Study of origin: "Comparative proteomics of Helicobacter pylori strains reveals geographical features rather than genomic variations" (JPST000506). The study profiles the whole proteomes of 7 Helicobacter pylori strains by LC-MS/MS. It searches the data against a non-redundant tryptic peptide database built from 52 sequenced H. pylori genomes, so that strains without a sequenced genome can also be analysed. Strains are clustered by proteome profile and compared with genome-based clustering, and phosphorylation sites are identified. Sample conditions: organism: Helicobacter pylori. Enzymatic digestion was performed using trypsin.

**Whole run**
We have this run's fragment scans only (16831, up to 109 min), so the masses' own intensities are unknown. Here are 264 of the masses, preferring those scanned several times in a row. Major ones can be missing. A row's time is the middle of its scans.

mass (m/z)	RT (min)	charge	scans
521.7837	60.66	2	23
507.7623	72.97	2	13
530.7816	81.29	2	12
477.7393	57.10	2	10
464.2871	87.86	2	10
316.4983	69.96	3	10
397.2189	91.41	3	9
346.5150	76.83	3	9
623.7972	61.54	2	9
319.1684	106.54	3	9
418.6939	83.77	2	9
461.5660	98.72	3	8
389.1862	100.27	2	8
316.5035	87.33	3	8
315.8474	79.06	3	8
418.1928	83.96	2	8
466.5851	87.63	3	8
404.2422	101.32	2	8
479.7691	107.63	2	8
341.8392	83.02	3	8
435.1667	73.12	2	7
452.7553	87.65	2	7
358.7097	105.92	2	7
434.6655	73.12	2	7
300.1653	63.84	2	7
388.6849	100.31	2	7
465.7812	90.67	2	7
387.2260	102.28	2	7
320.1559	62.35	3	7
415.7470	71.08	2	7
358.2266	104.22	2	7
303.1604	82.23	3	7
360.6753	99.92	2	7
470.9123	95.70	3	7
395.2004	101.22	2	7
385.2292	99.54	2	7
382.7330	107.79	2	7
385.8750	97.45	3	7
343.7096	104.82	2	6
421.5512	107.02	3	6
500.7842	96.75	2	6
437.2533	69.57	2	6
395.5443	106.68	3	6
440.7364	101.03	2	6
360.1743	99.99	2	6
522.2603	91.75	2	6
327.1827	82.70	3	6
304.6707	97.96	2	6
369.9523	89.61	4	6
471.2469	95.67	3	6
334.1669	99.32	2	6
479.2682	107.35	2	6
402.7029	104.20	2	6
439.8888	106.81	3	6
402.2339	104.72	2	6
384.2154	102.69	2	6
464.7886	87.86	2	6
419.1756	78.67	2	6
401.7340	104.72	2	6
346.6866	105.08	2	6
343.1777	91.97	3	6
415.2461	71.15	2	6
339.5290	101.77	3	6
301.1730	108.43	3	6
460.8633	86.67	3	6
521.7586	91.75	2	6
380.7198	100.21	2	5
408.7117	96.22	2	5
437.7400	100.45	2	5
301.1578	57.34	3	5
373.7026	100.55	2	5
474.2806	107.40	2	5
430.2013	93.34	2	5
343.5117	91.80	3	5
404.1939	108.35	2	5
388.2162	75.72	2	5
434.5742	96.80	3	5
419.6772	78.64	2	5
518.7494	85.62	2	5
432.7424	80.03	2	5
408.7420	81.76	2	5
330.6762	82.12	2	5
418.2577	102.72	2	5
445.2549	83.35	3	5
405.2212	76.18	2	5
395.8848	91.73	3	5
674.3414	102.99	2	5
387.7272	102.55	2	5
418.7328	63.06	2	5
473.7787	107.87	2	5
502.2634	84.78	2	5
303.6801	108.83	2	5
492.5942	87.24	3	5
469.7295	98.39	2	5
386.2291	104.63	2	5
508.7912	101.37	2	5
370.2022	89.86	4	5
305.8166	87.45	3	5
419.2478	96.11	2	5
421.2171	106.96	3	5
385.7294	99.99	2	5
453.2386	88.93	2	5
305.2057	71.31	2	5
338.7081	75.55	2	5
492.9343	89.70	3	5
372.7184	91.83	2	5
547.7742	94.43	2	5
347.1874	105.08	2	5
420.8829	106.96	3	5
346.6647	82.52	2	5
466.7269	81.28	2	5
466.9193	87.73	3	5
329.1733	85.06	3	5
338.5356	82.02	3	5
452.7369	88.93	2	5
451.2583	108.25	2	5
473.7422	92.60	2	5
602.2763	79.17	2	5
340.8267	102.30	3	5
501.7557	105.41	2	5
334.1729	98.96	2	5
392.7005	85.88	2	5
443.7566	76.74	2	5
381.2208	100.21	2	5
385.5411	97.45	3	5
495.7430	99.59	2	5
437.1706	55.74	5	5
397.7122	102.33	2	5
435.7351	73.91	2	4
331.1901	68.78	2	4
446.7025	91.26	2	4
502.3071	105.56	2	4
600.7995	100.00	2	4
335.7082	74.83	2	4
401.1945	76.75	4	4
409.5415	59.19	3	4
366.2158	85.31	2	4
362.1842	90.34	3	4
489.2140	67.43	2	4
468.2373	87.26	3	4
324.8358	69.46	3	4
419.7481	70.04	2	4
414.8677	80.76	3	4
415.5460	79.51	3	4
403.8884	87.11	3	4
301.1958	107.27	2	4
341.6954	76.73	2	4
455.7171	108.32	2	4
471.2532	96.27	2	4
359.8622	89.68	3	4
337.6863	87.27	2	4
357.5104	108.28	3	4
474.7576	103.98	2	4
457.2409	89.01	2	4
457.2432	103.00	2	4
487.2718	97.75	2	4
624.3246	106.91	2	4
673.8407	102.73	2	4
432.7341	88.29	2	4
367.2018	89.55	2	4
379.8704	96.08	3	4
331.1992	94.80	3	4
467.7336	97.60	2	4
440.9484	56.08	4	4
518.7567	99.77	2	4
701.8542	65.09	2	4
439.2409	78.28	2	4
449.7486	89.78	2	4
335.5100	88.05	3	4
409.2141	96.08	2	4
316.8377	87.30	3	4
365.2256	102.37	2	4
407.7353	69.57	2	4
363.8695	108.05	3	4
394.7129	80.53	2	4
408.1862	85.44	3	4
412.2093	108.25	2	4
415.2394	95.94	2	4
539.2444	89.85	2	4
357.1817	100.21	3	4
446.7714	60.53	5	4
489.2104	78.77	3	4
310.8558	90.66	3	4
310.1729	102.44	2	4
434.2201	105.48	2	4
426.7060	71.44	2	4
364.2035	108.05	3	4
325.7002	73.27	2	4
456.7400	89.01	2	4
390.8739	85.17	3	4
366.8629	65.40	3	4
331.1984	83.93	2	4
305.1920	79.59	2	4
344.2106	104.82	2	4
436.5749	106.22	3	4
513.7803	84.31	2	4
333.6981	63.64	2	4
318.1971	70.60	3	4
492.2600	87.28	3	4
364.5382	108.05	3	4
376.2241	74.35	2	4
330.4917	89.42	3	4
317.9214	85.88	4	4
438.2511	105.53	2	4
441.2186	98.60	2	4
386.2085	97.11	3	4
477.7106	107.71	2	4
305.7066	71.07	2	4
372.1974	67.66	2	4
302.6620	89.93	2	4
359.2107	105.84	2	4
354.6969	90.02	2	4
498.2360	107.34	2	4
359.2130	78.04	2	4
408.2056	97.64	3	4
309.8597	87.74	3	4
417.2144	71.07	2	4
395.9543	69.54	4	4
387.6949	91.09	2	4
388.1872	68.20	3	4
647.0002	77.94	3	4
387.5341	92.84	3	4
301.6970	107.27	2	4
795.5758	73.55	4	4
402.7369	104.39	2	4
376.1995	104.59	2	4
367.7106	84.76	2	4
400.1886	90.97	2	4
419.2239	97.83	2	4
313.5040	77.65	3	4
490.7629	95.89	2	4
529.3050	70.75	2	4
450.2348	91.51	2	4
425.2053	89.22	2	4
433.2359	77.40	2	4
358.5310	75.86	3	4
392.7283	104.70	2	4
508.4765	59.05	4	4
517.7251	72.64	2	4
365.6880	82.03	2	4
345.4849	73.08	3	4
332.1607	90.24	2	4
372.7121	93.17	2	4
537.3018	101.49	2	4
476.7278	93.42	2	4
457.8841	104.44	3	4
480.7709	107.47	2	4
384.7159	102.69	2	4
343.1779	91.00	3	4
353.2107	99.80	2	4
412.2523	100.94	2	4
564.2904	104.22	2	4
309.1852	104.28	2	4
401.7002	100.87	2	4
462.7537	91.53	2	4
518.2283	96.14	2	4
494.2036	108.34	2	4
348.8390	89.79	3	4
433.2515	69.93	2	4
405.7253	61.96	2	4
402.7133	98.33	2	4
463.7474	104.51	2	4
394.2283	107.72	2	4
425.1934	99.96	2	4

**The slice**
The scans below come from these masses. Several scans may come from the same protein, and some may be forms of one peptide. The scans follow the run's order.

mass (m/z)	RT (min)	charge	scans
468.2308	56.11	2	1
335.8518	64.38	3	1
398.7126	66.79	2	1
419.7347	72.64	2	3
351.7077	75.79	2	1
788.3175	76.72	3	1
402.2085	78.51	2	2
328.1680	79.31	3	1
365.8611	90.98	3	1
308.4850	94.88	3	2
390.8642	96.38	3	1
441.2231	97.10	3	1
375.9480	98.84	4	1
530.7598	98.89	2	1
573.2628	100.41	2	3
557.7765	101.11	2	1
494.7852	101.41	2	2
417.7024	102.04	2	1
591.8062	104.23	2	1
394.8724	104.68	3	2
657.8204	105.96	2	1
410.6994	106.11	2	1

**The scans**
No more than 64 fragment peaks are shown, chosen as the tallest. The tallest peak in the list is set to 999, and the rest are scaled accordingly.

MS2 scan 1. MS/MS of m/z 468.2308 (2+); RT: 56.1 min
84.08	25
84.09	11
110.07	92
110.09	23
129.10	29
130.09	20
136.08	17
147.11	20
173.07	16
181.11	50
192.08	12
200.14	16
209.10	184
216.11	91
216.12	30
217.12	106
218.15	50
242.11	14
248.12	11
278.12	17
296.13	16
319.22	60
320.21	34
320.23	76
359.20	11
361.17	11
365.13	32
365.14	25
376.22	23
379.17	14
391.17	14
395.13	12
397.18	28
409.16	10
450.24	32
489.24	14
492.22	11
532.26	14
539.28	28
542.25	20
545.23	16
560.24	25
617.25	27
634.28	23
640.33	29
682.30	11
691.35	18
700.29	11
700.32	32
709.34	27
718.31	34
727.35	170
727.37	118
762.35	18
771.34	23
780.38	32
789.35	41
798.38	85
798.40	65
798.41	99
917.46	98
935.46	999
What each peak is: y1 +K = 147.11 | y2 +A = 218.15 | y4 +GT = 376.22 | y5 +Y = 539.28 | y6 +T = 640.33 | y7 +S = 727.37 | y8 +A = 798.40 | b2 +HA = 209.10 | b3 +S = 296.13 | b4 +T = 397.18 | b5 +Y = 560.24 | b7 +GT = 718.31 | b8 +A = 789.35 | y1-NH3 = 130.09 | y2-H2O = 200.14 | y7-H2O = 709.34 | y8-H2O = 780.38 | b3-H2O = 278.12 | b4-H2O = 379.17 | b7-H2O = 700.32 | b8-H2O = 771.34 | a2 = 181.11 | parent = 935.46 | Imm-H = 110.07
Peptide: HASTYGTAK
ID confidence: confident, 99%
Source protein: Phosphoglycerate kinase (pgk, P56154)

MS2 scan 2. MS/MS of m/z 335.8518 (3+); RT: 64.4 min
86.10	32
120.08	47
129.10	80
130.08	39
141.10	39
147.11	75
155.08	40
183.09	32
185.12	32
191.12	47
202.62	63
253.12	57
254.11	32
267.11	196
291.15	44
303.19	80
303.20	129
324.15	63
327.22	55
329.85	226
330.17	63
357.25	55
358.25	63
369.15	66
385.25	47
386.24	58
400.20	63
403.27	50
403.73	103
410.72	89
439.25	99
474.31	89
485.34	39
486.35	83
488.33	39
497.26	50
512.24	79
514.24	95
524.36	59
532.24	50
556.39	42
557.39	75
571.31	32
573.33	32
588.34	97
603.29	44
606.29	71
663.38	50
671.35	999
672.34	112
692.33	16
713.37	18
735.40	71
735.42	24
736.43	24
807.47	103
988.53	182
What each peak is: y1 +K = 147.11 | y3 +QK = 403.27 | y4 +A = 474.31 | y5 +N = 588.34 | y6 +F = 735.42 | y7^2 +A = 403.73 | y8^2 +A = 439.25 | b5 = 532.24 | b6 +A = 603.29 | y1-H2O = 129.10 | y1-NH3 = 130.08 | y3-NH3 = 386.24 | y5-NH3 = 571.31 | b3-NH3 = 254.11 | b4-H2O = 400.20 | b5-H2O = 514.24 | parent-H2O^3 = 329.85 | Imm-F = 120.08
Peptide: QAAFNAQKK
ID confidence: confident, 99%
Source protein: Hydroxyethylthiazole kinase (thiM, A0AB74KUK5)

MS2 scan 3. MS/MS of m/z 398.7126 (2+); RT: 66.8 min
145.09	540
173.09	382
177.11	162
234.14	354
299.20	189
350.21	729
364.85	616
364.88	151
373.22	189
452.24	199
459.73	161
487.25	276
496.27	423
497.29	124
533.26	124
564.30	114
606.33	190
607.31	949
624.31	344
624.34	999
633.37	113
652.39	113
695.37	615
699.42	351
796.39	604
What each peak is: y2 +SK = 234.14 | y4 +VY = 496.27 | y5 +Q = 624.34 | y6 +A = 695.37 | b2 +TA = 173.09 | y5-H2O = 606.33 | y5-NH3 = 607.31 | a2 = 145.09
Peptide: TAQVYSK
ID confidence: fairly confident, 95%
Source protein: Polyprenyl synthetase family protein (F7218_00695, A0A7K1NYJ3)

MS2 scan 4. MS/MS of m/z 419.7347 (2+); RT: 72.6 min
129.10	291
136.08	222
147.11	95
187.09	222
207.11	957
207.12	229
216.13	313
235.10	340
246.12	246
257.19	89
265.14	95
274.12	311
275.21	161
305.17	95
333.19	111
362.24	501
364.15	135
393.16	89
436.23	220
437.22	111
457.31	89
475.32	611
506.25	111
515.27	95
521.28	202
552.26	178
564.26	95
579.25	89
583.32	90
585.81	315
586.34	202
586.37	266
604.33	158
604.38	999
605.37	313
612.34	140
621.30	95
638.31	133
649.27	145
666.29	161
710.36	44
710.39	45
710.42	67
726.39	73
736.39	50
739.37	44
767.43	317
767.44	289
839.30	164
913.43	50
What each peak is: y1 +K = 147.11 | y2 +K = 275.21 | y3 +S = 362.24 | y4 +I = 475.32 | y6 +YE = 767.43 | b2 +AY = 235.10 | b3 +E = 364.15 | b5 +IS = 564.26 | y1-H2O = 129.10 | y2-H2O = 257.19 | y4-H2O = 457.31 | a2 = 207.11 | Imm-Y = 136.08
Peptide: AYEISKK
ID confidence: confident, 99%
Source protein: tRNA 2-thiocytidine(32) synthetase TtcA (RGC53_07425, A0A0B2EHT0)

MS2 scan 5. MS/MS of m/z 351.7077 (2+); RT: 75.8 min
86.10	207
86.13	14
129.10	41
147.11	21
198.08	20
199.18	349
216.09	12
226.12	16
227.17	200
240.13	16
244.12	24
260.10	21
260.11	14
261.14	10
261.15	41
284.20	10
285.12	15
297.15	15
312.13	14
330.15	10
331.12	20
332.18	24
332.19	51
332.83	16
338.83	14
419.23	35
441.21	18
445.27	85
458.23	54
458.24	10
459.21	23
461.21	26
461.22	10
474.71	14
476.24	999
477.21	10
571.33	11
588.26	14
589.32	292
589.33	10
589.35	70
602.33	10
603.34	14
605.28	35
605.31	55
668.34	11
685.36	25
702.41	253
What each peak is: y1 +K = 147.11 | y2 +N = 261.15 | y3 +A = 332.19 | y4 +S = 419.23 | y5 +G = 476.24 | y6 +L = 589.33 | b2 +LL = 227.17 | b3 +G = 284.20 | y1-H2O = 129.10 | y2-NH3 = 244.12 | y5-H2O = 458.23 | y5-NH3 = 459.21 | y6-H2O = 571.33 | a2 = 199.18 | parent = 702.41 | Imm-L/I = 86.10
Peptide: LLGSANK
ID confidence: confident, 99%
Source protein: Fructose-bisphosphate aldolase (fba, P56109)

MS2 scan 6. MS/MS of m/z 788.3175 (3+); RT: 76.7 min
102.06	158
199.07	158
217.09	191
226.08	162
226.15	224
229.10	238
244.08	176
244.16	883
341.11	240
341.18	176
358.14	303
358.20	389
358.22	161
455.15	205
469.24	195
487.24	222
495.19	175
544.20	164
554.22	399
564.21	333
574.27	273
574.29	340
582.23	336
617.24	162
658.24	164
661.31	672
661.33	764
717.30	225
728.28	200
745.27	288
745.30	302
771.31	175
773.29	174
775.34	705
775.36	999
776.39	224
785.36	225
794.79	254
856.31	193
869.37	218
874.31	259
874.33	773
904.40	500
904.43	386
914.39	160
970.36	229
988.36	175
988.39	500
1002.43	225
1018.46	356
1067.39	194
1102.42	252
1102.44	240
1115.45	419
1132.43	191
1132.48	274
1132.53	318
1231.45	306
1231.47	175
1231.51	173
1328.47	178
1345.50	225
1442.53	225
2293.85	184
What each peak is: y2 +PK = 244.16 | y4 +EN = 487.24 | y6 +SS = 661.31 | y7 +N = 775.36 | y8 +E = 904.40 | y9 +N = 1018.46 | y10 +N = 1132.48 | b5 = 582.23 | b6 +Y = 745.30 | b7 +E = 874.33 | b8 +N = 988.39 | b9 +N = 1102.42 | b10 +E = 1231.47 | b11 +N = 1345.50 | b13^2 +NE = 794.79 | y3-NH3 = 341.18 | y4-H2O = 469.24 | y10-NH3 = 1115.45 | b2-H2O = 199.07 | b5-H2O = 564.21 | b7-H2O = 856.31 | b8-H2O = 970.36 | b11-NH3 = 1328.47 | b12-NH3 = 1442.53 | internal NN = 229.10 | Imm-E = 102.06
Peptide: TDNNHYENNENNENSSENPK
ID confidence: confident, 99%
Source protein: Ribonuclease J (rnj, A0A7K1P1Y9)

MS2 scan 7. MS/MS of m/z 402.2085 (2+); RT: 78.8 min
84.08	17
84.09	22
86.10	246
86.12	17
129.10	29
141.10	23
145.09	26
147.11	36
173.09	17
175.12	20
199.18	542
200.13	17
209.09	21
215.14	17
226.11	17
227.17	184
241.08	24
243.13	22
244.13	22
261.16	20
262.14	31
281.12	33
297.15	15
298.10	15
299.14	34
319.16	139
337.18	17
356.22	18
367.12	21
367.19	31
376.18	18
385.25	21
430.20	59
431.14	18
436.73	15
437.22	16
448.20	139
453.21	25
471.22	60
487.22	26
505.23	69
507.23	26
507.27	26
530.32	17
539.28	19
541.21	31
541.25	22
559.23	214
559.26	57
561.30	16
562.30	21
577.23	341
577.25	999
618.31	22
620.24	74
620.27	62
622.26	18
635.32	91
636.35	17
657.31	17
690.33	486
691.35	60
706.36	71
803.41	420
What each peak is: y1 +K = 147.11 | y2 +D = 262.14 | y3 +G = 319.16 | y4 +E = 448.20 | y5 +E = 577.25 | y6 +I = 690.33 | b2 +LI = 227.17 | b3 +E = 356.22 | b6 +EGD = 657.31 | y1-H2O = 129.10 | y2-H2O = 244.13 | y4-H2O = 430.20 | y5-H2O = 559.23 | a2 = 199.18 | parent = 803.41 | internal IE-CO = 215.14 | internal IE = 243.13 | internal EEGD = 431.14 | Imm-K-NH3 = 84.08 | Imm-L/I = 86.10
Peptide: LIEEGDK
ID confidence: confident, 99%
Source protein: tRNA 2-thiocytidine(32) synthetase TtcA (RGC53_07425, A0A0B2EHT0)

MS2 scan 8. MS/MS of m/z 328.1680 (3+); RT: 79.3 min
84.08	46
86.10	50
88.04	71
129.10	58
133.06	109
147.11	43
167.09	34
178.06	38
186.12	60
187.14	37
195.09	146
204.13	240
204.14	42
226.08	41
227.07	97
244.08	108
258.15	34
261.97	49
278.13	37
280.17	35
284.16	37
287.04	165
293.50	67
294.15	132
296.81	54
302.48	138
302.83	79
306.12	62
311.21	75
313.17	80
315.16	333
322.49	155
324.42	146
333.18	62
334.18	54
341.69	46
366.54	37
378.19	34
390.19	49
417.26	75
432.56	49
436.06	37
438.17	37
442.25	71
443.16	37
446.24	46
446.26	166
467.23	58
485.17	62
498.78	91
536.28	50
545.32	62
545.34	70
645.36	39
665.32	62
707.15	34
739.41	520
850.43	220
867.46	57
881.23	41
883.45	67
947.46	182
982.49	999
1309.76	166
What each peak is: y1 +K = 147.11 | y2 +G = 204.13 | y3 +E = 333.18 | y3^2 = 167.09 | y4 +L = 446.26 | y5 +V = 545.32 | y6^2 +H = 341.69 | y7 +G = 739.41 | y8 +Q = 867.46 | b4 = 438.17 | b7^2 +VLE = 390.19 | y2-H2O = 186.12 | y3-H2O = 315.16 | y8-NH3 = 850.43 | b2-H2O = 226.08 | b2-NH3 = 227.07 | a1 = 88.04 | parent-NH3^3 = 322.49 | parent = 982.49 | internal GHV = 294.15 | Imm-L/I = 86.10
Peptide: DQGHVLEGK
ID confidence: confident, 99%
Source protein: Outer membrane beta-barrel protein HofB (BB432_02415, A0AAX0RIZ1)

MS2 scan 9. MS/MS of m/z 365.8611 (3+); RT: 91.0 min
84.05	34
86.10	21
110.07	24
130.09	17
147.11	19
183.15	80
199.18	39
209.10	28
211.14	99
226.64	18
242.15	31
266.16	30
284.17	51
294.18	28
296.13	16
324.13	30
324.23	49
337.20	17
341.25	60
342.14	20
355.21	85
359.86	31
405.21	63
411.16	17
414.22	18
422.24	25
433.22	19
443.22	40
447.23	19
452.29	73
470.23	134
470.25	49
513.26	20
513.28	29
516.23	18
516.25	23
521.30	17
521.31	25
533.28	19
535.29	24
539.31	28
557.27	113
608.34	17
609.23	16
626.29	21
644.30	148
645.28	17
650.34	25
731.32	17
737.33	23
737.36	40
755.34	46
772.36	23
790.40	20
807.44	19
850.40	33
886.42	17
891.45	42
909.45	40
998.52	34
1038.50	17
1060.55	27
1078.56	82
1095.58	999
What each peak is: y1 +K = 147.11 | y2 +H = 284.17 | y3 +A = 355.21 | y4 +D = 470.23 | y5 +S = 557.27 | y6 +S = 644.30 | y7 +Q = 772.36 | y8^2 +I = 443.22 | y9 +L = 998.52 | b2 +PL = 211.14 | b3 +I = 324.23 | b4 +Q = 452.29 | b5 +S = 539.31 | y1-NH3 = 130.09 | y2-H2O = 266.16 | y6-H2O = 626.29 | y7-NH3 = 755.34 | b5-H2O = 521.31 | b6-H2O = 608.34 | parent-H2O^3 = 359.86 | parent = 1095.58 | internal SDAH = 411.16 | Imm-L/I = 86.10
Peptide: PLIQSSDAHK
ID confidence: tentative, 50%
Other contenders: PLLQSSDAHK [tentative, 50%]
Leucine and isoleucine cannot be told apart here.
Source protein: ATPase (B0X69_03635, A0A4Y4X0K6)

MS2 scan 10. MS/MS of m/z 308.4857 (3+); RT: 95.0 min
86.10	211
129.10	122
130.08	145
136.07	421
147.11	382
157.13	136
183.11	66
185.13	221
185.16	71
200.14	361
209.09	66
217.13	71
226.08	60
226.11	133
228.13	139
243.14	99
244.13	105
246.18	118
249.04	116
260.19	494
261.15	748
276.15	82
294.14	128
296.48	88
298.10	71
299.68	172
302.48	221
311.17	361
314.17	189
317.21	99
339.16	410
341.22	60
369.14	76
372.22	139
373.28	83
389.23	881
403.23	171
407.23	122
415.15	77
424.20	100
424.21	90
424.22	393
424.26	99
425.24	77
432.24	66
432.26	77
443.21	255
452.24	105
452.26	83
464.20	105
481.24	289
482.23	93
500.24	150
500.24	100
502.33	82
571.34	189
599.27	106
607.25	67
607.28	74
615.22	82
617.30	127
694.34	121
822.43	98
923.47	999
What each peak is: y1 +K = 147.11 | y2 +N = 261.15 | y3 +Y = 424.22 | y4 +G = 481.24 | b2 +AL = 185.13 | b3 +E = 314.17 | b4 +E = 443.21 | b5 +G = 500.24 | y1-H2O = 129.10 | y1-NH3 = 130.08 | y2-NH3 = 244.13 | b5-H2O = 482.23 | a2 = 157.13 | parent-H2O^3 = 302.48 | Imm-Y = 136.07
Peptide: ALEEGYNK
ID confidence: confident, 99%
Source protein: tRNA 2-thiocytidine(32) synthetase TtcA (RGC53_07425, A0A0B2EHT0)

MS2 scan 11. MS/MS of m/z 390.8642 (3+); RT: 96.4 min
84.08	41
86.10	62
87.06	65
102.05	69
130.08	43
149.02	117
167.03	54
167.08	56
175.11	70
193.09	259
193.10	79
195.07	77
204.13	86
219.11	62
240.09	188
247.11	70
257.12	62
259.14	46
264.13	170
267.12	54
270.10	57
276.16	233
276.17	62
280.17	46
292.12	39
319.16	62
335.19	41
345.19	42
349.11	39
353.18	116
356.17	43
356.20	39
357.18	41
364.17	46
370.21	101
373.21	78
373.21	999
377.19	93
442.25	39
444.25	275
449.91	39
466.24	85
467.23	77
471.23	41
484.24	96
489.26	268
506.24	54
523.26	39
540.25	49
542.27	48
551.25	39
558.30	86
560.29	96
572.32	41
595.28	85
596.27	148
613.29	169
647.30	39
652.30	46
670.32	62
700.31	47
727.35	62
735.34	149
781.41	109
What each peak is: y2 +TR = 276.17 | y3 +P = 373.21 | y4 +A = 444.25 | y5 +N = 558.30 | b2 +[Carbamidomethyl]-QA = 257.12 | b3 +L = 370.21 | b4 +N = 484.24 | b5 +E = 613.29 | b6 +N = 727.35 | y2-NH3 = 259.14 | y6-NH3 = 670.32 | b3-NH3 = 353.18 | b4-H2O = 466.24 | b4-NH3 = 467.23 | b5-H2O = 595.28 | b5-NH3 = 596.27 | Imm-L/I = 86.10
Peptide: [Carbamidomethyl]-QALNENAPTR
ID confidence: leaning, 75%
Other contenders: something unlisted [doubtful, 25%]
Source protein: Phosphoglycerate kinase (pgk, P56154), if the peptide is right

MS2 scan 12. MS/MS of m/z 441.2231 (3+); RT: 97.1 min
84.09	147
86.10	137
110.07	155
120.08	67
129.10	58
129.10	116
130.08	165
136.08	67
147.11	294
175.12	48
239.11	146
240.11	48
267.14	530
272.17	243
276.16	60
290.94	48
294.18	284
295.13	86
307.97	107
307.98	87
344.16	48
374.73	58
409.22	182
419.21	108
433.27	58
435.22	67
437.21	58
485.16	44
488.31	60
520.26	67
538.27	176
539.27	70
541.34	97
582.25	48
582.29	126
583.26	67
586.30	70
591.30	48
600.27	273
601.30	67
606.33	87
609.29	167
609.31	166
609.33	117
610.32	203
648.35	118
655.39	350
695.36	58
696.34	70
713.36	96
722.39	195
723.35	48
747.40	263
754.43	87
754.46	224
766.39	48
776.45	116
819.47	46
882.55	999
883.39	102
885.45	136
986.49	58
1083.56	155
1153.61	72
What each peak is: y1 +R = 175.12 | y3 +HP = 409.22 | y4 +E = 538.27 | y5 +A = 609.31 | y6 +I = 722.39 | y7 +Y = 885.45 | y8 +T = 986.49 | y9 +P = 1083.56 | b2 +HT = 239.11 | b4 +PT = 437.21 | b5 +Y = 600.27 | b6 +I = 713.36 | y4-H2O = 520.26 | y5-H2O = 591.30 | b4-H2O = 419.21 | b6-H2O = 695.36 | b7-H2O = 766.39 | parent-H2O^3 = 435.22 | Imm-L/I = 86.10 | Imm-H = 110.07 | Imm-Y = 136.08
Peptide: HTPTYIAEHPR
ID confidence: confident, 99%
Source protein: Uncharacterized protein (ATCC43526_ICEHptfs3_16, A0A060CQR7)

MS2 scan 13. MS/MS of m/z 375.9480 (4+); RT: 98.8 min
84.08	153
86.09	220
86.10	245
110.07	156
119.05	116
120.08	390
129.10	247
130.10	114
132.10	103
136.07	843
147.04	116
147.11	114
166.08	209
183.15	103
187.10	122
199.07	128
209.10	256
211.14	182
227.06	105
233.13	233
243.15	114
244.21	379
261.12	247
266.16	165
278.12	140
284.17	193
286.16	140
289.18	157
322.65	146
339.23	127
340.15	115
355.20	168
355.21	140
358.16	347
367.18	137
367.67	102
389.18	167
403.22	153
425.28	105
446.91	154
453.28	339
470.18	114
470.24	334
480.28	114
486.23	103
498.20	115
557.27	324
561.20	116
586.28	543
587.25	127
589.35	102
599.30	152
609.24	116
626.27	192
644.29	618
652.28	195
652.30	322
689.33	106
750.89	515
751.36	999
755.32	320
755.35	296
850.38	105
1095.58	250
What each peak is: y2 +HK = 284.17 | y3 +A = 355.21 | y4 +D = 470.24 | y5 +S = 557.27 | y6 +S = 644.29 | y6^2 = 322.65 | y10 = 1095.58 | b2 +YN = 278.12 | b3-NH3 = 389.18 | b4-NH3 = 486.23 | parent^2 = 750.89 | Imm-K-NH3 = 84.08 | Imm-L/I = 86.09 | Imm-H = 110.07
Peptide: YNKPLIQSSDAHK
ID confidence: leaning, 70%
Other contenders: YNKPLLQSSDAHK [doubtful, 25%]
Leucine and isoleucine cannot be told apart here.
Source protein: ATPase (B0X69_03635, A0A4Y4X0K6)

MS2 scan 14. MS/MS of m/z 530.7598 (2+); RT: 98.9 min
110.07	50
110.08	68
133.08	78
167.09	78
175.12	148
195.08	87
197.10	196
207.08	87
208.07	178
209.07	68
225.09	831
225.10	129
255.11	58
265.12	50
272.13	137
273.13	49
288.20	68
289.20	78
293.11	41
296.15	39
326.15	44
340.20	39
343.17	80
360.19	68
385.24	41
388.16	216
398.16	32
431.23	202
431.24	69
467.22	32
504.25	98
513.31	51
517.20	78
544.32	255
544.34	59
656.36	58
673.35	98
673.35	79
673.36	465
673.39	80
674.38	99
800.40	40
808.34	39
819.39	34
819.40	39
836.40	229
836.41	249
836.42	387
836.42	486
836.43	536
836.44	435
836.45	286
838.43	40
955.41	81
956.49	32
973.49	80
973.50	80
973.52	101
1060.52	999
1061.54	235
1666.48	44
What each peak is: y1 +R = 175.12 | y3 +AN = 360.19 | y4 +A = 431.24 | y5 +L = 544.32 | y6 +E = 673.36 | y7 +Y = 836.42 | y8 +H = 973.49 | b2 +SH = 225.10 | b3 +Y = 388.16 | b4 +E = 517.20 | y2-NH3 = 272.13 | y7-NH3 = 819.40 | a2 = 197.10 | parent = 1060.52 | Imm-H = 110.07
Peptide: SHYELAANR
ID confidence: confident, 99%
Source protein: Flagellar motor protein MotB (motB, A0A438ZME2)

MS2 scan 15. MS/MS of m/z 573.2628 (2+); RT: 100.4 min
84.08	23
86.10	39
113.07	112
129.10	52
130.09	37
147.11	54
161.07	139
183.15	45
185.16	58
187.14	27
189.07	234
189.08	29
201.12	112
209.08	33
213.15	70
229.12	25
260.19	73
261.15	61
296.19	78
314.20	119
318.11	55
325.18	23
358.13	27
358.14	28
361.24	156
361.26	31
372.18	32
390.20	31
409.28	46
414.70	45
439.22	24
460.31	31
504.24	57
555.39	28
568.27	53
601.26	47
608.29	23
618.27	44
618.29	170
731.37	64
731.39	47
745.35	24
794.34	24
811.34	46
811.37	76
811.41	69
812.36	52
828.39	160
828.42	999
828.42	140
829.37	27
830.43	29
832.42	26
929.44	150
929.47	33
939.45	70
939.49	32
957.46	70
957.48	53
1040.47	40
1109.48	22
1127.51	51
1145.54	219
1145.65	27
What each peak is: y6 = 745.35 | y8 +PS = 929.44 | b7 = 811.34 | y1-H2O = 129.10 | y1-NH3 = 130.09 | y4-NH3 = 504.24 | a2 = 189.08 | Imm-K-NH3 = 84.08
Peptide: DTPSHSWTSK
ID confidence: fairly confident, 90%
Source protein: YifB family Mg chelatase-like AAA ATPase (F7218_04555, A0A7K1P0C2)

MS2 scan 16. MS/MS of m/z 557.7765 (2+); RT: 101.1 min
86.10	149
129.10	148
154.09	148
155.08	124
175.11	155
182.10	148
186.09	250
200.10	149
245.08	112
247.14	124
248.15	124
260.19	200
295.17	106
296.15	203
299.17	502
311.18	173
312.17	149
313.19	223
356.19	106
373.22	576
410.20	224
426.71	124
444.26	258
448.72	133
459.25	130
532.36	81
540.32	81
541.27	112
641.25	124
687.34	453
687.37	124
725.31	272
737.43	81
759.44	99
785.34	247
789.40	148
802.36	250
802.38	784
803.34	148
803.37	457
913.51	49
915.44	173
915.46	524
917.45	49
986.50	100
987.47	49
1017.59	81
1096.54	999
What each peak is: y3 +PTR = 373.22 | y4 +A = 444.26 | y6 +EN = 687.34 | y7 +N[Deamidated] = 802.36 | y8 +L = 915.46 | y9 +A = 986.50 | b2 +QA = 200.10 | b3 +L = 313.19 | y3-NH3 = 356.19 | y5-NH3 = 541.27 | y7-NH3 = 785.34 | b2-H2O = 182.10 | b4-H2O = 410.20 | b7-NH3 = 725.31 | Imm-L/I = 86.10
Peptide: QALN[Deamidated]ENAPTR
ID confidence: confident, 98%
Source protein: Phosphoglycerate kinase (pgk, P56154)

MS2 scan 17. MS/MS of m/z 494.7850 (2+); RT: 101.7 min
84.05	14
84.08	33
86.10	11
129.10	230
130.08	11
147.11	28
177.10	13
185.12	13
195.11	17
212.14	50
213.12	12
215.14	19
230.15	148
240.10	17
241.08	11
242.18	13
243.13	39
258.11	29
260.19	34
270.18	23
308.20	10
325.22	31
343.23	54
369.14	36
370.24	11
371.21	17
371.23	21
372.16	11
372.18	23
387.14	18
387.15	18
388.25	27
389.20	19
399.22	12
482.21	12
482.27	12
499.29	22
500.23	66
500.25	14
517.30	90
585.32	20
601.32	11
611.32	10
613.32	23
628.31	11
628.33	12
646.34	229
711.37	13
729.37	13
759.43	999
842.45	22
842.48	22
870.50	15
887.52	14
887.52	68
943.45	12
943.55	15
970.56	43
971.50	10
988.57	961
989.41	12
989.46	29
What each peak is: y1 +K = 147.11 | y2 +L = 260.19 | y3 +Q = 388.25 | y4 +E = 517.30 | y5 +E = 646.34 | y6 +L = 759.43 | y7 +K = 887.52 | b2 +TK = 230.15 | b3 +L = 343.23 | b5 +EE = 601.32 | b6 +Q = 729.37 | b7 +L = 842.45 | y1-H2O = 129.10 | y1-NH3 = 130.08 | y3-NH3 = 371.23 | y4-H2O = 499.29 | y5-H2O = 628.33 | y6-H2O^2 = 371.21 | y7-NH3 = 870.50 | b2-H2O = 212.14 | b2-NH3 = 213.12 | b3-H2O = 325.22 | b6-H2O = 711.37 | parent = 988.57 | internal EQ-H2O = 240.10 | internal LE = 243.13 | internal EQ = 258.11 | internal LEE = 372.18 | internal LEEQ = 500.23 | Imm-E-H2O = 84.05 | Imm-K-NH3 = 84.08 | Imm-L/I = 86.10
Peptide: TKLEEQLK
ID confidence: confident, 99%
Source protein: ATPase (B0X69_03635, A0A4Y4X0K6)

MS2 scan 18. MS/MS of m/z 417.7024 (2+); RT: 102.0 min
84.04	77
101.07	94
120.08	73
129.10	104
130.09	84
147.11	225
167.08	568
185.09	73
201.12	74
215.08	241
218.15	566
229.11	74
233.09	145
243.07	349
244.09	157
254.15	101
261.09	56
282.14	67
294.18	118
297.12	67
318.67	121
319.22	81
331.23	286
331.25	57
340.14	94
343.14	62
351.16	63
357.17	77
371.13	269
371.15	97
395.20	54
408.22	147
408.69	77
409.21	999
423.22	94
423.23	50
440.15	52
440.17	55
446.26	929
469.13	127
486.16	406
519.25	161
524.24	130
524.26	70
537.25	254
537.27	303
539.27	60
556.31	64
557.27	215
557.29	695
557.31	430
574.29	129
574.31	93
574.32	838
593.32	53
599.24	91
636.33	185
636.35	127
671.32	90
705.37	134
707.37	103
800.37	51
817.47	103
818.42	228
What each peak is: y1 +K = 147.11 | y2 +A = 218.15 | y3 +L = 331.23 | y4 +D = 446.26 | y5 +Q = 574.32 | y6 +M = 705.37 | b2 +EM = 261.09 | y1-H2O = 129.10 | y1-NH3 = 130.09 | y2-NH3 = 201.12 | y5-H2O = 556.31 | y5-NH3 = 557.29 | b2-H2O = 243.07 | b3-H2O = 371.13 | b4-H2O = 486.16 | b5-H2O = 599.24 | a2 = 233.09 | parent-H2O^2 = 408.69 | internal QDL = 357.17 | Imm-E-H2O = 84.04 | Imm-Q = 101.07
Peptide: EMQDLAK
ID confidence: confident, 99%
Source protein: Hydroxyethylthiazole kinase (thiM, A0AB74KUK5)

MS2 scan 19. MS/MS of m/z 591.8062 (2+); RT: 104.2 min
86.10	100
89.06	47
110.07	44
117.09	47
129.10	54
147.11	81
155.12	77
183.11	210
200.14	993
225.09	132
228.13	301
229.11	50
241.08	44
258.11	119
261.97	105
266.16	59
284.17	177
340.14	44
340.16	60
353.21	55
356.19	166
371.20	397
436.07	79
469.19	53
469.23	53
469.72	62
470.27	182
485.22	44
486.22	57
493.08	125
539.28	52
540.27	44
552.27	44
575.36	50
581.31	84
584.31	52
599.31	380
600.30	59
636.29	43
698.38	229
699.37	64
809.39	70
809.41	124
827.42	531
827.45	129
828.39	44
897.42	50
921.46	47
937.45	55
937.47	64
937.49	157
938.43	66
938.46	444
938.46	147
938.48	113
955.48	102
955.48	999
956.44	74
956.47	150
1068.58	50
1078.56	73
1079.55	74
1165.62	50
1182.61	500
What each peak is: y2 +HK = 284.17 | y3 +S = 371.20 | y4 +V = 470.27 | y5 +E = 599.31 | y6 +V = 698.38 | y7 +E = 827.42 | y8 +Q = 955.48 | y9 +I = 1068.58 | b2 +NI = 228.13 | b3 +Q = 356.19 | b5 +EV = 584.31 | y2-H2O = 266.16 | y5-H2O = 581.31 | y7-H2O = 809.41 | y8-H2O = 937.47 | y8-NH3 = 938.46 | y8-H2O^2 = 469.23 | a2 = 200.14 | parent = 1182.61 | internal EV = 229.11 | internal QE = 258.11 | internal QEVE = 486.22 | Imm-L/I = 86.10 | Imm-H = 110.07
Peptide: NIQEVEVSHK
ID confidence: confident, 99%
Source protein: Phosphoglycerate kinase (pgk, P56154)

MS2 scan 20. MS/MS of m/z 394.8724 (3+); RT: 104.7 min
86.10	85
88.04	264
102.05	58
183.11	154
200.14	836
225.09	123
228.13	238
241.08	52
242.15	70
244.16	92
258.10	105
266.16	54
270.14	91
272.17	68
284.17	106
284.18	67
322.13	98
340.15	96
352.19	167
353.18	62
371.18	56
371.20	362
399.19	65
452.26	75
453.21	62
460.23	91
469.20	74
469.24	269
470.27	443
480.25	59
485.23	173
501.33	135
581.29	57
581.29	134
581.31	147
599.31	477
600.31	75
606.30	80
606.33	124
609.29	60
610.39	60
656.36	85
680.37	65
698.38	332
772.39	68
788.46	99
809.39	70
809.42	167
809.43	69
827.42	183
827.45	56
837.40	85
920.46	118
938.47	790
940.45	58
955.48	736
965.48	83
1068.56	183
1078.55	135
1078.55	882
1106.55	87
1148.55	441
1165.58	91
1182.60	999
Same neutral mass as scan 19, in a different charge state and at about the same time. The peaks in common include scan 19's b2, y3, y4, y5, y6, y7, y8 and y9.
What each peak is: y3 +SHK = 371.20 | y4 +V = 470.27 | y5 +E = 599.31 | y6 +V = 698.38 | y7 +E = 827.42 | y8 +Q = 955.48 | y9 +I = 1068.56 | b2 +NI = 228.13 | b4 +QE = 485.23 | y4-H2O = 452.26 | y5-H2O = 581.31 | y6-H2O = 680.37 | y7-H2O = 809.42 | y8-NH3 = 938.47 | y8-H2O^2 = 469.24 | a2 = 200.14 | parent = 1182.60 | internal IQ = 242.15 | internal EVSH = 453.21 | Imm-L/I = 86.10 | Imm-E = 102.05
Peptide: NIQEVEVSHK
ID confidence: confident, 99%
Source protein: Phosphoglycerate kinase (pgk, P56154)

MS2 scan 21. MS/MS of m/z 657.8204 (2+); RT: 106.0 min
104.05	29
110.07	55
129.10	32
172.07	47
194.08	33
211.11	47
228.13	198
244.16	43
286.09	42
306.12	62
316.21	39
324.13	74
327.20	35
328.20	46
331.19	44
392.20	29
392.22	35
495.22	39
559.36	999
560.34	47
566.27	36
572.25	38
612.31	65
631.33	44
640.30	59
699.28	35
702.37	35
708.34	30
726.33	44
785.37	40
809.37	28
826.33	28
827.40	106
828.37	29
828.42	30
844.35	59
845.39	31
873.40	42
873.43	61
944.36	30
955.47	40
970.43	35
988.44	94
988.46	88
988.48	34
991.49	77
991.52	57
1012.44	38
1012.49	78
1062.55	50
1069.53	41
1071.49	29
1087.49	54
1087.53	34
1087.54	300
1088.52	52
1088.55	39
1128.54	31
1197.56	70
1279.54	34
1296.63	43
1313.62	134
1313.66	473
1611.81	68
What each peak is: y3 +SPK = 331.19 | y5 +HY = 631.33 | y6 +A = 702.37 | y8 +GN = 873.43 | y9 +D = 988.46 | y10 +V = 1087.53 | b3 +VQV = 327.20 | b10 = 1071.49 | y9-H2O = 970.43 | y10-H2O = 1069.53 | y11-H2O = 1197.56 | b2-NH3 = 211.11 | Imm-H = 110.07
Peptide: VQVDGNAHYSPK
ID confidence: fairly confident, 90%
Source protein: DUF3971 domain-containing protein (F7218_05790, A0A7K1P0Y6)

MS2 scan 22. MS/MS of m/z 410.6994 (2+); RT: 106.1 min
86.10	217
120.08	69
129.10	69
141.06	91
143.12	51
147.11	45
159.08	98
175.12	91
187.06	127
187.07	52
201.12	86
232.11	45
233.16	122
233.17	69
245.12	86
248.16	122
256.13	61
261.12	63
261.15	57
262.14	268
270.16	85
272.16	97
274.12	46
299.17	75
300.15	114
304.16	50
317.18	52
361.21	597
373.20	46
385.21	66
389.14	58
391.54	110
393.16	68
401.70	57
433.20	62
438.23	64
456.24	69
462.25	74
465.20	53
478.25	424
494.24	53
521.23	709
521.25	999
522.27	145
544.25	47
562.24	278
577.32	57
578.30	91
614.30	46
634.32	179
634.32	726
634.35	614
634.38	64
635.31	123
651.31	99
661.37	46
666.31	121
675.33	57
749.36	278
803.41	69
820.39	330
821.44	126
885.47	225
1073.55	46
What each peak is: y1 +R = 175.12 | y2 +S = 262.14 | y3 +V = 361.21 | y4 +C[Carbamidomethyl] = 521.25 | y5 +L = 634.32 | y6 +D = 749.36 | b2 +AD = 187.07 | b3 +L = 300.15 | y2-NH3 = 245.12 | a2 = 159.08 | a3 = 272.16 | parent-H2O^2 = 401.70 | parent = 820.39 | Imm-L/I = 86.10
Peptide: ADLC[Carbamidomethyl]VSR
ID confidence: confident, 98%
Source protein: UDP-N-acetylglucosamine--N-acetylmuramyl-(pentapeptide) pyrophosphoryl-undecaprenol N-acetylglucosamine transferase (murG, A0A4Y4XKZ8)

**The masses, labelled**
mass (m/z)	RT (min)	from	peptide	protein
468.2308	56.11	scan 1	HASTYGTAK	pgk
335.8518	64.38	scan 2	QAAFNAQKK	thiM
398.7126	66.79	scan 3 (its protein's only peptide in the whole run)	TAQVYSK	Polyprenyl synthetase family protein (A0A7K1NYJ3) (rests on one peptide)
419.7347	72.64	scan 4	AYEISKK	tRNA 2-thiocytidine(32) synthetase TtcA (A0A0B2EHT0)
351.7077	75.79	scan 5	LLGSANK	fba
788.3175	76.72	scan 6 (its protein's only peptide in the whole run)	TDNNHYENNENNENSSENPK	rnj (rests on one peptide)
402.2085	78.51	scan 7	LIEEGDK	tRNA 2-thiocytidine(32) synthetase TtcA (A0A0B2EHT0)
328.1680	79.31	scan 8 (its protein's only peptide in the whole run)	DQGHVLEGK	Outer membrane beta-barrel protein HofB (A0AAX0RIZ1) (rests on one peptide)
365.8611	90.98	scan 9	PLIQSSDAHK (I or L uncertain)	ATPase (A0A4Y4X0K6)
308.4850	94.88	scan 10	ALEEGYNK	tRNA 2-thiocytidine(32) synthetase TtcA (A0A0B2EHT0)
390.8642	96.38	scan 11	[Carbamidomethyl]-QALNENAPTR (uncertain)	pgk, if the peptide is right
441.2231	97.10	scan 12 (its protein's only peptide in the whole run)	HTPTYIAEHPR	Uncharacterized protein (A0A060CQR7) (rests on one peptide)
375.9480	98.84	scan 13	YNKPLIQSSDAHK (I or L uncertain)	ATPase (A0A4Y4X0K6)
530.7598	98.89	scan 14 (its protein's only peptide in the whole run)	SHYELAANR	motB (rests on one peptide)
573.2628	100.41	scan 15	DTPSHSWTSK	YifB family Mg chelatase-like AAA ATPase (A0A7K1P0C2)
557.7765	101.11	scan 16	QALN[Deamidated]ENAPTR	pgk
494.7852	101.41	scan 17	TKLEEQLK	ATPase (A0A4Y4X0K6)
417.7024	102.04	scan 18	EMQDLAK	thiM
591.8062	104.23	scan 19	NIQEVEVSHK	pgk
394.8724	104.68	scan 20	NIQEVEVSHK	pgk
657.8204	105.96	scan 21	VQVDGNAHYSPK	DUF3971 domain-containing protein (A0A7K1P0Y6)
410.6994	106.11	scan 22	ADLC[Carbamidomethyl]VSR	murG

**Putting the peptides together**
- Scans 1, 16, 19 and 20: 3 peptides of Phosphoglycerate kinase (pgk, P56154). These scans cover residues 13-22, 108-117 and 160-168 of its 402 residues. Scan 11 may belong here too.
- Scans 2 and 18: 2 peptides of Hydroxyethylthiazole kinase (thiM, A0AB74KUK5). These scans cover residues 57-63 and 231-239 of its 273 residues.
- Scans 4, 7 and 10: 3 peptides of tRNA 2-thiocytidine(32) synthetase TtcA (RGC53_07425, A0A0B2EHT0). These scans cover residues 2-8, 22-28 and 123-130 of its 253 residues.
- Scans 9, 13 and 17: 3 peptides of ATPase (B0X69_03635, A0A4Y4X0K6). These scans cover residues 207-219 and 412-419 of its 848 residues.